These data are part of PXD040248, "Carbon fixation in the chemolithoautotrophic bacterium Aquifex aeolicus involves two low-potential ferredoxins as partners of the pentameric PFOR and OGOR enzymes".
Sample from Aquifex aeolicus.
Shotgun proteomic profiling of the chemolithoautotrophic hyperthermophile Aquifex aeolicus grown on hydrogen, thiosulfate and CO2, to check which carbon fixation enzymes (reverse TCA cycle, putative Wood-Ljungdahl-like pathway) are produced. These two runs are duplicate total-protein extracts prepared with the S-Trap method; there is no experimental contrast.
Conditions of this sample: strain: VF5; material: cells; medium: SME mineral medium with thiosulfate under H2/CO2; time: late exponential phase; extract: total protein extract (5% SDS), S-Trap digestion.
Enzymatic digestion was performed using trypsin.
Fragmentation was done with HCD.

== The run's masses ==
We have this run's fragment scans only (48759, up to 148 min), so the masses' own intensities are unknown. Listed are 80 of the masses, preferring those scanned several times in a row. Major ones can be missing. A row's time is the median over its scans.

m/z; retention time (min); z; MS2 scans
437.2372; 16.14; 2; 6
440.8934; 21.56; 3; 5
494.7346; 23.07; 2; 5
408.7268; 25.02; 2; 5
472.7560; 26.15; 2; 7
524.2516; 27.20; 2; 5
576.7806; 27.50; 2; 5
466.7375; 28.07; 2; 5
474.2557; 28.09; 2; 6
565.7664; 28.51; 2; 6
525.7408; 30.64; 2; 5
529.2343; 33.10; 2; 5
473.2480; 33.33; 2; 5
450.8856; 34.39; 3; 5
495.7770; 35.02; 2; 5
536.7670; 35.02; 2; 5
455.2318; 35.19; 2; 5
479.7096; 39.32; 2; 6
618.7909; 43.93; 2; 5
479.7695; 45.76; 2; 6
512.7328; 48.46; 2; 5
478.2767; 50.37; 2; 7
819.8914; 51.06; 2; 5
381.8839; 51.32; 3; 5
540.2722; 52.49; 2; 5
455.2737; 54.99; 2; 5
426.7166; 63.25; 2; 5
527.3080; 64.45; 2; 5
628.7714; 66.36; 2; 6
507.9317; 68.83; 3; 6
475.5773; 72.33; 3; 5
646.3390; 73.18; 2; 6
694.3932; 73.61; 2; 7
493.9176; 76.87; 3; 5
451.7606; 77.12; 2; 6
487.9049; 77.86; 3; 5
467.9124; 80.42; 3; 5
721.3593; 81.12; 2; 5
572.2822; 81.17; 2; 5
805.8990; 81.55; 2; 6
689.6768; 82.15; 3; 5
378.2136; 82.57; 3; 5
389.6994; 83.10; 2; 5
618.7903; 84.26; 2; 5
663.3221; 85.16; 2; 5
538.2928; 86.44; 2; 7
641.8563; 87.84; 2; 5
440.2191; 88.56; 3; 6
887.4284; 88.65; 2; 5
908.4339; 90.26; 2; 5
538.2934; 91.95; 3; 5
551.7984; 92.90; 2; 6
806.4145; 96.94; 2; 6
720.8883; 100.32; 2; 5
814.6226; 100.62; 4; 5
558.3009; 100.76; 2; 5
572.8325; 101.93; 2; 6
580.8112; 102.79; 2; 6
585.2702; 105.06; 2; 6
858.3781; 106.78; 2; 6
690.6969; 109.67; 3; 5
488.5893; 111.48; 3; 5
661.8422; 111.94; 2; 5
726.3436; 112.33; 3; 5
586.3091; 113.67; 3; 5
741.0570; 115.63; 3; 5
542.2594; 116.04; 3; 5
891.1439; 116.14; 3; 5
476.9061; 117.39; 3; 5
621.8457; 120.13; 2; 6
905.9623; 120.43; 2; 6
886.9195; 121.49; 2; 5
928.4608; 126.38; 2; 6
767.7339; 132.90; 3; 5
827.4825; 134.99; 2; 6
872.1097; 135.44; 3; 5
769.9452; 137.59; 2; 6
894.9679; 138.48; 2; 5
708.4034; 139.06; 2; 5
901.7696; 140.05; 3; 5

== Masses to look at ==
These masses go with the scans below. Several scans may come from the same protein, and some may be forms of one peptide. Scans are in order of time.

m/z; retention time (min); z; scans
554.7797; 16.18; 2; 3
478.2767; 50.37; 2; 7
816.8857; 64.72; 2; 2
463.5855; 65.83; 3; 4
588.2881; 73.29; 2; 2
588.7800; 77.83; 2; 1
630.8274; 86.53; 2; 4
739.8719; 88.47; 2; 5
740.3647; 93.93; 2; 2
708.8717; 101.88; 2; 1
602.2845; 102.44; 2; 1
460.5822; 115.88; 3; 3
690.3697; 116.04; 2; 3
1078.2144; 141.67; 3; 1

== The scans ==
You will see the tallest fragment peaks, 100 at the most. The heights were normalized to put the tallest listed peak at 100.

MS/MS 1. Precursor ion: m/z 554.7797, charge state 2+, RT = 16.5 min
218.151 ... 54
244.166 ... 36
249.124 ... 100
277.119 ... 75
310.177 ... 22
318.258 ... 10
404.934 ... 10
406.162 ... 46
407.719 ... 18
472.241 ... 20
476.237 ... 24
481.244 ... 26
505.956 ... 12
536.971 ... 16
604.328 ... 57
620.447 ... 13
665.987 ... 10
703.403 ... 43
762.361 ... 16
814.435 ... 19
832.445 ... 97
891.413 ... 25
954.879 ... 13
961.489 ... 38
Fragment annotation: 218.151 is y2 +AK; 476.237 is y4 +EE; 604.328 is y5 +K; 703.403 is y6 +V; 832.445 is y7 +E; 961.489 is y8 +E; 481.244 is y8 2+; 277.119 is b2 +FE; 406.162 is b3 +E; 762.361 is b6 +VKE; 891.413 is b7 +E; 814.435 is y7-H2O; 407.719 is y7-H2O 2+; 472.241 is y8-H2O 2+; 249.124 is a2
Peptide call: FEEVKEEAK 0.99

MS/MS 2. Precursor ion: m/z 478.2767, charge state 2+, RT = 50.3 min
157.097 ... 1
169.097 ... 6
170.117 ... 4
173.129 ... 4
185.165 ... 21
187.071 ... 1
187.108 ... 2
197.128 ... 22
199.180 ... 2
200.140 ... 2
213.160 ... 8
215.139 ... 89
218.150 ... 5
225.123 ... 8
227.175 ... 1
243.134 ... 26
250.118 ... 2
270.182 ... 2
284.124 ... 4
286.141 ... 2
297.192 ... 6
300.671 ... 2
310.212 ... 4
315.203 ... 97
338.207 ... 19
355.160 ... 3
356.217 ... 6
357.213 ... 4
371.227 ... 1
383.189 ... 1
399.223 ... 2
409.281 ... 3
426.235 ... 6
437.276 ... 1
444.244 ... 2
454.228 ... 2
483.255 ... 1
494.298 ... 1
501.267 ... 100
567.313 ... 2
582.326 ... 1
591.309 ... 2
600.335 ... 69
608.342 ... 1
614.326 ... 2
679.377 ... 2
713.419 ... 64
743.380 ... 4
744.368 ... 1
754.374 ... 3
Fragment annotation: 218.150 is y2 +AK; 315.203 is y3 +P; 444.244 is y4 +E; 501.267 is y5 +G; 600.335 is y6 +V; 300.671 is y6 2+; 713.419 is y7 +L; 357.213 is y7 2+; 243.134 is b2 +EI; 356.217 is b3 +L; 200.140 is y2-H2O; 297.192 is y3-H2O; 426.235 is y4-H2O; 483.255 is y5-H2O; 582.326 is y6-H2O; 225.123 is b2-H2O; 338.207 is b3-H2O; 437.276 is b4-H2O; 494.298 is b5-H2O; 215.139 is a2; 157.097 is int VG; 169.097 is int PA; 185.165 is int LV-CO; 187.071 is int GE; 199.180 is int IL-CO; 213.160 is int LV; 227.175 is int IL; 270.182 is int LVG; 284.124 is int GEP; 286.141 is int VGE; 355.160 is int GEPA; 399.223 is int LVGE
Peptide call: EILVGEPAK 0.99

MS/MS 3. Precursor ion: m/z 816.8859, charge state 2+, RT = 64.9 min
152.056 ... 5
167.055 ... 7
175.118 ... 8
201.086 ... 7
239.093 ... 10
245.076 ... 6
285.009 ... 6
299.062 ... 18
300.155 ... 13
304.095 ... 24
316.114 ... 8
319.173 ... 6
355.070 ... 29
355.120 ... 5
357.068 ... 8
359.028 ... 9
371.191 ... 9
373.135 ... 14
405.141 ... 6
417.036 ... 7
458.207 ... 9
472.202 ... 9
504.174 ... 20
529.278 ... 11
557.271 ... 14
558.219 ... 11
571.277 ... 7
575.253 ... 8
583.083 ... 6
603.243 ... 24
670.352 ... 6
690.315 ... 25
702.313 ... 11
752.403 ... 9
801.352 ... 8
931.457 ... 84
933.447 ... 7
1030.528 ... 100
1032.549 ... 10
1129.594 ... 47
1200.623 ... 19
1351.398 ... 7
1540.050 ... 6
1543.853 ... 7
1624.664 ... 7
Fragment annotation: 175.118 is y1 +R; 319.173 is y3 +GS; 690.315 is y6 +NQE; 931.457 is y8 +IQ; 1030.528 is y9 +V; 1129.594 is y10 +V; 1200.623 is y11 +A; 304.095 is b3 +MGD; 504.174 is b5 +EA; 603.243 is b6 +V; 702.313 is b7 +V; 801.352 is y7-NH3; 201.086 is int EA; 245.076 is int DE; 300.155 is int EAV; 316.114 is int DEA; 373.135 is int GDEA
Peptide call: MGDEAVVIQNQEGSR 0.99

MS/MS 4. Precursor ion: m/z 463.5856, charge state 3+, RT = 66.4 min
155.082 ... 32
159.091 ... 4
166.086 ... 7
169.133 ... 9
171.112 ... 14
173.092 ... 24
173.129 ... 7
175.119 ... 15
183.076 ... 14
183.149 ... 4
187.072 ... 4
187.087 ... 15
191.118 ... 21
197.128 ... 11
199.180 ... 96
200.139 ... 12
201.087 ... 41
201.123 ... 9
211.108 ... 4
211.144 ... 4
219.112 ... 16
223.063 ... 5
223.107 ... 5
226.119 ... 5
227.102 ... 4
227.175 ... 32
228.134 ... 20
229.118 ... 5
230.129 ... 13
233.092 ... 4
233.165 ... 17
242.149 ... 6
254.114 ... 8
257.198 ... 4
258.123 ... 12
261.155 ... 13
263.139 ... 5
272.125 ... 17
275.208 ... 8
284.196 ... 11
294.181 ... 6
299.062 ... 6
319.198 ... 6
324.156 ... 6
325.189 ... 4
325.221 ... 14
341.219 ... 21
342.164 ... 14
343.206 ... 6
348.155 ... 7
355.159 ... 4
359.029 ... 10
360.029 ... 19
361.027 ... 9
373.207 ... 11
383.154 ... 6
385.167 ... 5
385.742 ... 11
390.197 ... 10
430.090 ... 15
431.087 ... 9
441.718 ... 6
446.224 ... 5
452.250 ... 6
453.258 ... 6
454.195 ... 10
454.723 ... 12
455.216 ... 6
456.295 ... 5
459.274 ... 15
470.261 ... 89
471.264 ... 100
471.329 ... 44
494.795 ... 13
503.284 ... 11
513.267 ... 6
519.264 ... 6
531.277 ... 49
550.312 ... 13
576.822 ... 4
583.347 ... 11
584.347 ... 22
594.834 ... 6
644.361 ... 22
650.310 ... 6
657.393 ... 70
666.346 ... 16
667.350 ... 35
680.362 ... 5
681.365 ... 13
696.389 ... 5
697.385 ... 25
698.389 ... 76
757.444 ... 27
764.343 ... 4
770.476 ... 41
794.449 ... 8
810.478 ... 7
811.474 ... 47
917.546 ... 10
Fragment annotation: 275.208 is y2 +KK; 471.329 is y4 +PV; 657.393 is y6 +GE; 770.476 is y7 +L; 385.742 is y7 2+; 917.546 is y8 +F; 459.274 is y8 2+; 494.795 is y9 2+ +A; 594.834 is y11 2+ +AE; 201.087 is b2 +EA; 272.125 is b3 +A; 257.198 is y2-H2O; 583.347 is y5-NH3; 550.312 is y10-H2O 2+; 183.076 is b2-H2O; 254.114 is b3-H2O; 383.154 is b4-H2O; 454.195 is b5-H2O; 173.092 is a2; 325.221 is int PVK; 348.155 is int EAF
Peptide call: EAAEAFLGEPVKK 0.99
Looks chimeric with: ILNLPPEK, charge 2, m/z 462.28; its peaks: 227.175 is b2; 341.219 is b3; 373.207 is y3; 470.261 is y4; 697.385 is y6; 810.478 is y7

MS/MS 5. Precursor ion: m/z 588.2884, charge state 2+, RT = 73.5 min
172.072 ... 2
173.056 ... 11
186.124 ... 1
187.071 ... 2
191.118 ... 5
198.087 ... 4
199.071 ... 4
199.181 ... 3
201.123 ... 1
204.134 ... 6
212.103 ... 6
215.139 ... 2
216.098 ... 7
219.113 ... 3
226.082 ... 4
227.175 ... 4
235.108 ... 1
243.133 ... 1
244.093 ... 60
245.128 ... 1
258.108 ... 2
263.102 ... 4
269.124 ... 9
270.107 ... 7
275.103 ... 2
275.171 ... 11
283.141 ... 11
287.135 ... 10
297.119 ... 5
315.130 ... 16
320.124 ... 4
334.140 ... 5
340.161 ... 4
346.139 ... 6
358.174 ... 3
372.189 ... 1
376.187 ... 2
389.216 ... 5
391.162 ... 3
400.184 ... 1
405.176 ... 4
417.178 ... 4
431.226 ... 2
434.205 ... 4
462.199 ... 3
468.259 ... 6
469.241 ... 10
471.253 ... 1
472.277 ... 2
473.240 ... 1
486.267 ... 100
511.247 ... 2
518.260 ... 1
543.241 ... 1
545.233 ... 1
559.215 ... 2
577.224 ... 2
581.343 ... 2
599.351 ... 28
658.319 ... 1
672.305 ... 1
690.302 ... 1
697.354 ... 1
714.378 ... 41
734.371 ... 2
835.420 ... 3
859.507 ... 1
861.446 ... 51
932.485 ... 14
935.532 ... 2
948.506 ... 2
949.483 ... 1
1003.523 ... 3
Fragment annotation: 204.134 is y2 +GK; 275.171 is y3 +A; 389.216 is y4 +N; 486.267 is y5 +P; 599.351 is y6 +I; 714.378 is y7 +D; 861.446 is y8 +F; 431.226 is y8 2+; 932.485 is y9 +A; 1003.523 is y10 +A; 173.056 is b2 +GD; 244.093 is b3 +A; 315.130 is b4 +A; 462.199 is b5 +F; 577.224 is b6 +D; 186.124 is y2-H2O; 372.189 is y4-NH3; 469.241 is y5-NH3; 697.354 is y7-NH3; 226.082 is b3-H2O; 297.119 is b4-H2O; 559.215 is b6-H2O; 672.305 is b7-H2O; 216.098 is a3; 287.135 is a4; 434.205 is a5; 187.071 is int DA; 191.118 is int AF-CO; 212.103 is int PN; 219.113 is int AF; 235.108 is int FD-CO; 258.108 is int DAA; 263.102 is int FD; 283.141 is int PNA; 334.140 is int AFD; 340.161 is int PNAG; 376.187 is int FDI; 405.176 is int DAAF; 473.240 is int FDIP
Peptide call: GDAAFDIPNAGK 0.99

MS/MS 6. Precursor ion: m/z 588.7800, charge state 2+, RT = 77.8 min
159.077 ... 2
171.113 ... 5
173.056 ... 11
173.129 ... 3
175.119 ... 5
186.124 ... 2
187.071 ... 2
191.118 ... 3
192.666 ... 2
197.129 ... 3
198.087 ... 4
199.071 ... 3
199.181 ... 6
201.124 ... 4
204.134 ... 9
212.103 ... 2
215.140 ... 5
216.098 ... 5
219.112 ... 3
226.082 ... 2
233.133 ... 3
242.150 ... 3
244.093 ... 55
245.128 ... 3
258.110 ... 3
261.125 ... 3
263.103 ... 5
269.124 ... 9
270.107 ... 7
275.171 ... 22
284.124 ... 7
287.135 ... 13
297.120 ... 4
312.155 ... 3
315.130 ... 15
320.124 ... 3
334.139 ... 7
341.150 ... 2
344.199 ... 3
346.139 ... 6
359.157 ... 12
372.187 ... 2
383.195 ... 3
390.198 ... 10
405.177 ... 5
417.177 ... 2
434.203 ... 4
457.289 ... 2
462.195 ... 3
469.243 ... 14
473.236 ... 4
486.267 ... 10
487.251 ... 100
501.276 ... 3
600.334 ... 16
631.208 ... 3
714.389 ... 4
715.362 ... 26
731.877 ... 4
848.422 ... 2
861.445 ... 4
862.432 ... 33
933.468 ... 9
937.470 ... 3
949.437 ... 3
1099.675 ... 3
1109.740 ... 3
Relative to scan 5, this peptide measures about 0.98 Da heavier. The peaks in common include scan 5's b2, b3, b4, b5, y2 and y3. Shifted by that mass: that scan's y4 to 390.198, y5 to 487.251, y6 to 600.334, y7 to 715.362, y8 to 862.432.
Fragment annotation: 204.134 is y2 +GK; 275.171 is y3 +A; 390.198 is y4 +N[+0.9840]; 487.251 is y5 +P; 600.334 is y6 +I; 715.362 is y7 +D; 862.432 is y8 +F; 933.468 is y9 +A; 173.056 is b2 +GD; 244.093 is b3 +A; 315.130 is b4 +A; 462.195 is b5 +F; 186.124 is y2-H2O; 372.187 is y4-H2O; 226.082 is b3-H2O; 297.120 is b4-H2O; 216.098 is a3; 287.135 is a4; 434.203 is a5; 159.077 is int DA-CO; 187.071 is int DA; 191.118 is int AF-CO; 219.112 is int AF; 258.110 is int DAA; 263.103 is int FD; 284.124 is int PN[+0.9840]A; 334.139 is int AFD; 405.177 is int DAAF; 473.236 is int FDIP
Peptide call: GDAAFDIPN[+0.9840]AGK 0.99

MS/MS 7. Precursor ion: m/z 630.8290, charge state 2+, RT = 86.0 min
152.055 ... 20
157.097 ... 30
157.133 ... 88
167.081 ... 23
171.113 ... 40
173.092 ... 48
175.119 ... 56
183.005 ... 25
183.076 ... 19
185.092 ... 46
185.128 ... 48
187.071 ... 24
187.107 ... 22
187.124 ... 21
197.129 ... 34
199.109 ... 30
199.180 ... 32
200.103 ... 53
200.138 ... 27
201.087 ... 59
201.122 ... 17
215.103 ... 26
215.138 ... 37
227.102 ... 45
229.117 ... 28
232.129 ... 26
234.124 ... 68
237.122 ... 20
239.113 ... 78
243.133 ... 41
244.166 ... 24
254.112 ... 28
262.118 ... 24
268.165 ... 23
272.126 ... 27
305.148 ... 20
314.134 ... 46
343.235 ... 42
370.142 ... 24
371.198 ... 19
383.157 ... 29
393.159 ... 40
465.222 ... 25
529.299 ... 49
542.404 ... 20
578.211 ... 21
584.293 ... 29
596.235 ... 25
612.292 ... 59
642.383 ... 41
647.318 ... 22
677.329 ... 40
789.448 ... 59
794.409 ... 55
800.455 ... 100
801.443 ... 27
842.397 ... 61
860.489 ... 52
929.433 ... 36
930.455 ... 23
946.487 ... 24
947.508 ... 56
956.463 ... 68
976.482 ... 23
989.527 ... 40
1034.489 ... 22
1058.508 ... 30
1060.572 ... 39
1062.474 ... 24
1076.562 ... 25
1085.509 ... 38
Compared with scan 4, the neutral mass is about 128.09 Da lighter. Shared peaks include that scan's b2 and b3. Shifted by that mass: scan 4's y4 to 343.235 (y3 here), y6 to 529.299 (y5 here), y7 to 642.383 (y6 here), y8 to 789.448 (y7 here).
Fragment annotation: 343.235 is y3 +PVK; 529.299 is y5 +GE; 642.383 is y6 +L; 789.448 is y7 +F; 860.489 is y8 +A; 989.527 is y9 +E; 1060.572 is y10 +A; 201.087 is b2 +EA; 272.126 is b3 +A; 183.076 is b2-H2O; 254.112 is b3-H2O; 383.157 is b4-H2O; 173.092 is a2
Peptide call: EAAEAFLGEPVK 0.99

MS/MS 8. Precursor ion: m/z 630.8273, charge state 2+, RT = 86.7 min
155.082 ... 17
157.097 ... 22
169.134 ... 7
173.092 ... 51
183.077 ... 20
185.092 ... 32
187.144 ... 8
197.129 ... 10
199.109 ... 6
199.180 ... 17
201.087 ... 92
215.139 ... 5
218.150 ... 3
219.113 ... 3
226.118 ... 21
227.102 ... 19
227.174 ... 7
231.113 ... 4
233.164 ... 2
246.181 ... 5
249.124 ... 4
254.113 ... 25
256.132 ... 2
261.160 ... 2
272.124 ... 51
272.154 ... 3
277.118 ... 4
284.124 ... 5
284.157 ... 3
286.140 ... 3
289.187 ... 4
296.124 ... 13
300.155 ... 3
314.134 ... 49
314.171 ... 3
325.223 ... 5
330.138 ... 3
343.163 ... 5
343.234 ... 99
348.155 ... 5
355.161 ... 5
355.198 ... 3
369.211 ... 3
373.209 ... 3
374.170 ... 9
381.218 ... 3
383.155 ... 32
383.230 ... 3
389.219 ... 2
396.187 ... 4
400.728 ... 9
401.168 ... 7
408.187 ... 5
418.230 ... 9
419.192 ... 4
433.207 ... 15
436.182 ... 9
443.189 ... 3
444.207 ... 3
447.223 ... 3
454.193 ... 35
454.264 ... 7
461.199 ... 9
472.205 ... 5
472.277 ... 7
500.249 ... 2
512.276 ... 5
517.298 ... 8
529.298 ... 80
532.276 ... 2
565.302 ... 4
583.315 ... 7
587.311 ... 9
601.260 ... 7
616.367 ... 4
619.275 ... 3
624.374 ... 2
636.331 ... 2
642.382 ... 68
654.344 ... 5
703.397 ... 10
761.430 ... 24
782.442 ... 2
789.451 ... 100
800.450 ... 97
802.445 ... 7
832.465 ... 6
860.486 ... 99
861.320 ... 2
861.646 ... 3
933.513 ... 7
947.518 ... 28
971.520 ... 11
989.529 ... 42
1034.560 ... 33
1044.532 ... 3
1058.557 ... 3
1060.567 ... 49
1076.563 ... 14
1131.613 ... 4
Same precursor as scan 7. The peaks in common include that scan's b3, y3, y5, y6, y7, y8, y9 and y10.
Fragment annotation: 246.181 is y2 +VK; 343.234 is y3 +P; 472.277 is y4 +E; 529.298 is y5 +G; 642.382 is y6 +L; 789.451 is y7 +F; 860.486 is y8 +A; 989.529 is y9 +E; 1060.567 is y10 +A; 1131.613 is y11 +A; 201.087 is b2 +EA; 272.124 is b3 +A; 401.168 is b4 +E; 472.205 is b5 +A; 619.275 is b6 +F; 325.223 is y3-H2O; 454.264 is y4-H2O; 512.276 is y5-NH3; 624.374 is y6-H2O; 971.520 is y9-H2O; 183.077 is b2-H2O; 254.113 is b3-H2O; 383.155 is b4-H2O; 454.193 is b5-H2O; 601.260 is b6-H2O; 173.092 is a2; 444.207 is a5; 169.134 is int PV-CO; 197.129 is int PV; 199.109 is int EP-CO; 219.113 is int AF; 227.102 is int EP; 233.164 is int FL-CO; 261.160 is int FL; 284.124 is int GEP; 300.155 is int LGE; 343.163 is int AAEA; 348.155 is int EAF; 389.219 is int AFLG; 419.192 is int AEAF; 447.223 is int FLGE
Peptide call: EAAEAFLGEPVK 0.99

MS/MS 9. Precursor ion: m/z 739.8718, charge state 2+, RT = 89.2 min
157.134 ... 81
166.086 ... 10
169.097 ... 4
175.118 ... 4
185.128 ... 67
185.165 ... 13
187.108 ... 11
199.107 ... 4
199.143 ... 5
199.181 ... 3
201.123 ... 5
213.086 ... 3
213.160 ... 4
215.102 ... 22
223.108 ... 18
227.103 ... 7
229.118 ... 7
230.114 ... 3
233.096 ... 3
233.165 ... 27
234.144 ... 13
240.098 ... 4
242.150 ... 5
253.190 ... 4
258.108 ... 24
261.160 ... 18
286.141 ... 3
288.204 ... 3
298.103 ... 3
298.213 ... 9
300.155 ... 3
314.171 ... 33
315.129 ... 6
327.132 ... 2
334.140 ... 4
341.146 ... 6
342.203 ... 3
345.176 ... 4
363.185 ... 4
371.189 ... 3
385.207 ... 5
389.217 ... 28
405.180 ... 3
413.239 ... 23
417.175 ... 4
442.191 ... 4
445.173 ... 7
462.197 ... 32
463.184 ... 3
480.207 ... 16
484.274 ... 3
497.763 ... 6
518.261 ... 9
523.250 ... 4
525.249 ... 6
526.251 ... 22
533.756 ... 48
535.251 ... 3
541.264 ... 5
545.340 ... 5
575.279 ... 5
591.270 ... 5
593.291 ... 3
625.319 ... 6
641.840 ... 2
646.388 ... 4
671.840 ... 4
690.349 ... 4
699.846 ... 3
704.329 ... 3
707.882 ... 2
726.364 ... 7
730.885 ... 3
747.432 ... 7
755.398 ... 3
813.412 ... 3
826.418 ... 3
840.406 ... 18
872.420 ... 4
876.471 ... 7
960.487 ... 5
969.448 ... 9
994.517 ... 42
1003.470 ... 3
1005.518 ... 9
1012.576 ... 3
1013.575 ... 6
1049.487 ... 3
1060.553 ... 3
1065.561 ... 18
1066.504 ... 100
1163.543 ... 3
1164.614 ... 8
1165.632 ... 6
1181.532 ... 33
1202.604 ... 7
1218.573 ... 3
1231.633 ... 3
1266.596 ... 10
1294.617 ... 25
Fragment annotation: 234.144 is y2 +SK; 363.185 is y3 +E; 526.251 is y4 +Y; 625.319 is y5 +V; 726.364 is y6 +T; 840.406 is y7 +N; 969.448 is y8 +E; 1066.504 is y9 +P; 533.756 is y9 2+; 1181.532 is y10 +D; 591.270 is y10 2+; 1294.617 is y11 +L; 185.128 is b2 +AI; 298.213 is b3 +L; 413.239 is b4 +D; 345.176 is y3-H2O; 1049.487 is y9-NH3; 157.134 is a2; 199.107 is int PE-CO; 201.123 is int TV; 213.086 is int DP; 227.103 is int PE; 229.118 is int LD; 341.146 is int PEN; 342.203 is int ILD; 442.191 is int PENT; 541.264 is int PENTV; 704.329 is int PENTVY
Peptide call: AILDPENTVYESK 0.99

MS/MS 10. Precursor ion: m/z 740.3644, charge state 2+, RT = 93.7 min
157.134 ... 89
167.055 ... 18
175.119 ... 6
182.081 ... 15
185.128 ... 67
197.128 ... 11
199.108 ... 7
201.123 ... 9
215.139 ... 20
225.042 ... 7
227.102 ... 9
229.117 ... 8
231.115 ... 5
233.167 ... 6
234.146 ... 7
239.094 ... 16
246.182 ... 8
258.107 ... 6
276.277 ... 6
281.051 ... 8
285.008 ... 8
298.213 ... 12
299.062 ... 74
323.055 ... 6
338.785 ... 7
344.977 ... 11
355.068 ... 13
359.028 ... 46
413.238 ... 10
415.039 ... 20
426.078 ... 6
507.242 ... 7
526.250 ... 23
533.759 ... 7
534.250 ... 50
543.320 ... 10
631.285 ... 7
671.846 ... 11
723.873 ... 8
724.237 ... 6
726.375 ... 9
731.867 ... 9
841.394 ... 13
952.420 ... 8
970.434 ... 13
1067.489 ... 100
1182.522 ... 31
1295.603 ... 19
Compared with scan 9, the neutral mass is about 0.99 Da heavier. Recurring here: scan 9's b2, b3, b4, y2, y4 and y6. Moved by the same mass, divided by the ion's charge: scan 9's y7 to 841.394, y8 to 970.434, y9 to 1067.489, y9 2+ to 534.250, y10 to 1182.522.
Fragment annotation: 234.146 is y2 +SK; 526.250 is y4 +YE; 726.375 is y6 +TV; 841.394 is y7 +N[+0.9840]; 970.434 is y8 +E; 1067.489 is y9 +P; 534.250 is y9 2+; 1182.522 is y10 +D; 1295.603 is y11 +L; 185.128 is b2 +AI; 298.213 is b3 +L; 413.238 is b4 +D; 952.420 is y8-H2O; 157.134 is a2; 199.108 is int PE-CO; 201.123 is int TV; 227.102 is int PE; 229.117 is int LD
Peptide call: AILDPEN[+0.9840]TVYESK 0.98

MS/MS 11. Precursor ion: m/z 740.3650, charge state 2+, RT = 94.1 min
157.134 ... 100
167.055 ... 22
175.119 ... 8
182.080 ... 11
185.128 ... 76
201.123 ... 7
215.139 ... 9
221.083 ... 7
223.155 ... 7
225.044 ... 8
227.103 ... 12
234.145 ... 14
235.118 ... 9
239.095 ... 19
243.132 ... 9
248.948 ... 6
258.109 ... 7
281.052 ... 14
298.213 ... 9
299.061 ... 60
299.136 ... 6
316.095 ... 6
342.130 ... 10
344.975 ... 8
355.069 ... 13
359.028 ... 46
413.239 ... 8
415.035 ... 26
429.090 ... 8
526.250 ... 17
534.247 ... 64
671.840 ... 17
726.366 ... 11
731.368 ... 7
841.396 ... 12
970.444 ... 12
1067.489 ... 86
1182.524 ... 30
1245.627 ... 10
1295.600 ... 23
The same precursor as scan 10 and at about the same time. Recurring here: scan 10's y4, y6, y7, y8, y9, y9 2+, y10 and y11.
Fragment annotation: 234.145 is y2 +SK; 526.250 is y4 +YE; 726.366 is y6 +TV; 841.396 is y7 +N[+0.9840]; 970.444 is y8 +E; 1067.489 is y9 +P; 534.247 is y9 2+; 1182.524 is y10 +D; 1295.600 is y11 +L; 185.128 is b2 +AI; 298.213 is b3 +L; 413.239 is b4 +D; 157.134 is a2; 201.123 is int TV; 227.103 is int PE; 342.130 is int DPE
Peptide call: AILDPEN[+0.9840]TVYESK 0.99

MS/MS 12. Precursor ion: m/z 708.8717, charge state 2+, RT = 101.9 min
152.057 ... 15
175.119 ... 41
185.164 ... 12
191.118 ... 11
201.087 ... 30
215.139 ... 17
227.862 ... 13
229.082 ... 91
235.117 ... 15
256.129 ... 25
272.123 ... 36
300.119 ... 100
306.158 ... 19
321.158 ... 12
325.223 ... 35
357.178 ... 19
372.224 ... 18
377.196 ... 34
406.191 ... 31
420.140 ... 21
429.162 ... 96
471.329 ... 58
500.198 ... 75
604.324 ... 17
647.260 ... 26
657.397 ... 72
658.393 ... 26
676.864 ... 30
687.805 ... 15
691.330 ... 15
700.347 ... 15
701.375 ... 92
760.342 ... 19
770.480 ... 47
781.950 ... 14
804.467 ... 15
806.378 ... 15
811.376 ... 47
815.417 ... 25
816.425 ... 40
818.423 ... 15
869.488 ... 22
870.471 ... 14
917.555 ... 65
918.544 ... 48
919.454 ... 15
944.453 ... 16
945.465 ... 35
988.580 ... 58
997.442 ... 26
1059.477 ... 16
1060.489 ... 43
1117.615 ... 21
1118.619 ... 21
Compared with scan 4, the neutral mass is about 27.99 Da heavier. Shared peaks include scan 4's y4, y6, y7 and y8. Moved by the same mass: scan 4's b2 to 229.082, b3 to 300.119.
Fragment annotation: 471.329 is y4; 657.397 is y6 +GE; 770.480 is y7 +L; 917.555 is y8 +F; 988.580 is y9 +A; 1117.615 is y10 +E; 229.082 is b2 +[+27.9949]-EA; 300.119 is b3 +A; 429.162 is b4 +E; 500.198 is b5 +A; 647.260 is b6 +F; 760.342 is b7 +L; 201.087 is a2; 272.123 is a3; 700.347 is prec-NH3 2+; 325.223 is int PVK; 1118.619 is y10 M+1
Peptide call: [+27.9949]-EAAEAFLGEPVKK 0.90

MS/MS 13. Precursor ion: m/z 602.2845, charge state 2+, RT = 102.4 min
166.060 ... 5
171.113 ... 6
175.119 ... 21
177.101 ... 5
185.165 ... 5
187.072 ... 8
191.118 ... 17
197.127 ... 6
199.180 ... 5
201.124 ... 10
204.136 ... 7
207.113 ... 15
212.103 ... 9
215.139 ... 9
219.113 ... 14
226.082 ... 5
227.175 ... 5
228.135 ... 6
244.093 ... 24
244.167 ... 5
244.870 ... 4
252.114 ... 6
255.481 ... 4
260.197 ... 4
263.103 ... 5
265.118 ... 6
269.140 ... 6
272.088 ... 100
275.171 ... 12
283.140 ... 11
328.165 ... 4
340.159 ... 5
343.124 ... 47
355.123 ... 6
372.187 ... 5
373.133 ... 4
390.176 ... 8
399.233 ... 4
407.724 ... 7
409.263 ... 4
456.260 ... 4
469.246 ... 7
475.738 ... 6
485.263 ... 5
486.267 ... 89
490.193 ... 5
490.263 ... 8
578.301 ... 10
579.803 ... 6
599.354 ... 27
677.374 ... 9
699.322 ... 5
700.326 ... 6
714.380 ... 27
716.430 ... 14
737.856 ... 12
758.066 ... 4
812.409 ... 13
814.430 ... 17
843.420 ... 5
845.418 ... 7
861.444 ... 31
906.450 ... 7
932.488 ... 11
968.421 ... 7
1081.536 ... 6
Against scan 5, the neutral mass is about 27.99 Da heavier. Recurring here: scan 5's y2, y3, y5, y6, y7, y8 and y9. Shifted by that mass: that scan's b3 to 272.088, b4 to 343.124, b5 to 490.193.
Fragment annotation: 204.136 is y2 +GK; 275.171 is y3 +A; 486.267 is y5 +PN; 599.354 is y6 +I; 714.380 is y7 +D; 861.444 is y8 +F; 932.488 is y9 +A; 272.088 is b3 +[+27.9949]-GDA; 343.124 is b4 +A; 490.193 is b5 +F; 372.187 is y4-NH3; 469.246 is y5-NH3; 244.093 is a3; 187.072 is int DA; 191.118 is int AF-CO; 212.103 is int PN; 219.113 is int AF; 263.103 is int FD; 283.140 is int PNA; 340.159 is int PNAG
Peptide call: [+27.9949]-GDAAFDIPNAGK 0.90

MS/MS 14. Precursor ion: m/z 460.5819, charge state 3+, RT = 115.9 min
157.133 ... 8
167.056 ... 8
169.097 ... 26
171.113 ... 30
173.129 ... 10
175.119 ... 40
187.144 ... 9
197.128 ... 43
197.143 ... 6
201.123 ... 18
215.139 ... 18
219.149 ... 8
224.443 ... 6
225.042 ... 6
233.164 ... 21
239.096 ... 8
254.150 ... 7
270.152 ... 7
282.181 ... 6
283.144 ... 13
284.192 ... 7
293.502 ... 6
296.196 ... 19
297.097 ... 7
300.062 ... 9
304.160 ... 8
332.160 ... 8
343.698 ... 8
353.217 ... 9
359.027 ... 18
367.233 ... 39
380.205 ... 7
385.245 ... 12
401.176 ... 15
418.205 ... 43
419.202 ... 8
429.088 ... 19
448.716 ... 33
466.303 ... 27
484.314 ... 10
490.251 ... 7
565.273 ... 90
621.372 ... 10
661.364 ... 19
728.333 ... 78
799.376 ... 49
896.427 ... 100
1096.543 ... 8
Fragment annotation: 175.119 is y1 +R; 304.160 is y2 +E; 418.205 is y3 +N; 565.273 is y4 +F; 283.144 is y4 2+; 728.333 is y5 +Y; 799.376 is y6 +A; 896.427 is y7 +P; 448.716 is y7 2+; 1096.543 is y9 +TV; 171.113 is b2 +AV; 385.245 is b4 +IT; 484.314 is b5 +V; 401.176 is y3-NH3; 367.233 is b4-H2O; 466.303 is b5-H2O; 169.097 is int PA; 173.129 is int TV-CO; 187.144 is int IT-CO; 197.128 is int VP; 201.123 is int TV; 215.139 is int IT; 332.160 is int PAY
Peptide call: AVITVPAYFNER 0.99

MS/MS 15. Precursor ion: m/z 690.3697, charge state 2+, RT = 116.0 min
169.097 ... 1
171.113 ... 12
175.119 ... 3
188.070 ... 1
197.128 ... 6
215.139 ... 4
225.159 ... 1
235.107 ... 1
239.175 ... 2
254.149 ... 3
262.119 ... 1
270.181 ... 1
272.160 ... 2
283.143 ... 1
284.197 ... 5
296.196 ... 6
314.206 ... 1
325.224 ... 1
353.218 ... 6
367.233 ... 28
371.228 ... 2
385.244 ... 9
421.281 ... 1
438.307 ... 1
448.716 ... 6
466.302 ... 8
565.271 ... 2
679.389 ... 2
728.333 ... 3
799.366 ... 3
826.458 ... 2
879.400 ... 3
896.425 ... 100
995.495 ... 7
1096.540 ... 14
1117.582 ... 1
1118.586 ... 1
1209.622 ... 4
The same neutral mass as scan 14, in a different charge state and at about the same time. The peaks in common include scan 14's b4, y1, y4, y5, y6, y7, y7 2+ and y9.
Fragment annotation: 175.119 is y1 +R; 565.271 is y4 +FNE; 728.333 is y5 +Y; 799.366 is y6 +A; 896.425 is y7 +P; 448.716 is y7 2+; 995.495 is y8 +V; 1096.540 is y9 +T; 1209.622 is y10 +I; 171.113 is b2 +AV; 284.197 is b3 +I; 385.244 is b4 +T; 879.400 is y7-NH3; 367.233 is b4-H2O; 466.302 is b5-H2O; 169.097 is int PA; 197.128 is int VP; 215.139 is int IT; 235.107 is int AY; 262.119 is int FN; 296.196 is int VIT-H2O; 314.206 is int VIT
Peptide call: AVITVPAYFNER 0.99

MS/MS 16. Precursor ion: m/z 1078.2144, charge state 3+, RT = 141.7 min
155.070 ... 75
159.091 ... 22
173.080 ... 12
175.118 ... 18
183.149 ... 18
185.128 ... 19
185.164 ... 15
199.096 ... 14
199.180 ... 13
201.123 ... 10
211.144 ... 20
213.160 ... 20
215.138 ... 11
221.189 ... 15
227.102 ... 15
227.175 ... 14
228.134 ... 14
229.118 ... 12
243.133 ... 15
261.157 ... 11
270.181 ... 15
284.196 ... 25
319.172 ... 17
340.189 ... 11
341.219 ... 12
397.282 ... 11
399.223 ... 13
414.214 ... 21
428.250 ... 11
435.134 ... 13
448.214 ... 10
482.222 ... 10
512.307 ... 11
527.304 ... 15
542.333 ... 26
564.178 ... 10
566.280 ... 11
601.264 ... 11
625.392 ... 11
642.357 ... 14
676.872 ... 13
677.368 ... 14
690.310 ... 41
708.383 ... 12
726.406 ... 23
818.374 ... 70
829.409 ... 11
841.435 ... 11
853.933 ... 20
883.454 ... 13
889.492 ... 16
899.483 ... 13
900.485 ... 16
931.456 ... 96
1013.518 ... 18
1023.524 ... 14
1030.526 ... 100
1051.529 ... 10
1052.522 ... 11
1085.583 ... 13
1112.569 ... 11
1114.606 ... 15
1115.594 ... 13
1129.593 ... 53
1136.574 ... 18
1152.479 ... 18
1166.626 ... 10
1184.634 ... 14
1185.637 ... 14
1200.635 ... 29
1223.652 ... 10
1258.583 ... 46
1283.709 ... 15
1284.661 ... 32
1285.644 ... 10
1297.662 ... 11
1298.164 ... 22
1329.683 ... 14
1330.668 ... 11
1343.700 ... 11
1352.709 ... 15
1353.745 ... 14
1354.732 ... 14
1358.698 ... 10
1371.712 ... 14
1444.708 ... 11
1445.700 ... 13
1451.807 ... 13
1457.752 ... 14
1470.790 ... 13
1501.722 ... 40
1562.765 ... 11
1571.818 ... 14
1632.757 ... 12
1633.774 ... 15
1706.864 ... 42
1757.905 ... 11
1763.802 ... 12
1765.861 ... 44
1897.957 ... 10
Compared with scan 3, this peptide measures about 1599.86 Da heavier. Recurring here: that scan's y1, y3, y6, y8, y9, y10 and y11.
Fragment annotation: 175.118 is y1 +R; 319.172 is y3 +GS; 448.214 is y4 +E; 690.310 is y6 +NQ; 818.374 is y7 +Q; 931.456 is y8 +I; 1030.526 is y9 +V; 1129.593 is y10 +V; 1200.635 is y11 +A; 1329.683 is y12 +E; 1444.708 is y13 +D; 1501.722 is y14 +G; 1632.757 is y15 +M; 1763.802 is y16 +M; 227.175 is b2 +II; 284.196 is b3 +G; 397.282 is b4 +I; 512.307 is b5 +D; 625.392 is b6 +L; 1085.583 is b11; 1283.709 is b13 +VV; 1112.569 is y10-NH3; 1451.807 is b15-H2O; 199.180 is a2; 270.181 is int AVV; 341.219 is int VIQ; 399.223 is int IGID; 435.134 is int MMGD; 1445.700 is y13 M+1; 1633.774 is y15 M+1
Peptide call: IIGIDLGTTNSVVSVMMGDEAVVIQNQEGSR 0.99

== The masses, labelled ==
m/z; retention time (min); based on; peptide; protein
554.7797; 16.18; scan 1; FEEVKEEAK; dnaK
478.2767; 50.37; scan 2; EILVGEPAK; dnaK
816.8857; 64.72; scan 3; MGDEAVVIQNQEGSR; dnaK
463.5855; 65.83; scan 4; EAAEAFLGEPVKK; dnaK
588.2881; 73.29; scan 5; GDAAFDIPNAGK; dnaK
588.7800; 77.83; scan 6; GDAAFDIPN[+0.9840]AGK; dnaK
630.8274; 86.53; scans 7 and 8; EAAEAFLGEPVK; dnaK
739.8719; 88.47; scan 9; AILDPENTVYESK; dnaK
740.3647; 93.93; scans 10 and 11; AILDPEN[+0.9840]TVYESK; dnaK
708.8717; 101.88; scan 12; [+27.9949]-EAAEAFLGEPVKK; dnaK
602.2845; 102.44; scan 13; [+27.9949]-GDAAFDIPNAGK; dnaK
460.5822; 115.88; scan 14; AVITVPAYFNER; dnaK
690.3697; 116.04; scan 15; AVITVPAYFNER; dnaK
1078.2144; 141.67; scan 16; IIGIDLGTTNSVVSVMMGDEAVVIQNQEGSR; dnaK

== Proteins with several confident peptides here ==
- Scans 1, 2, 3, 4, 5, 6, 7, 8, 9, 10, 11, 12, 13, 14, 15 and 16: 9 peptides of Chaperone protein DnaK (dnaK, O67118). These scans cover residues 8-38, 51-59, 62-74, 81-89, 101-112 and 129-153 of its 632 residues.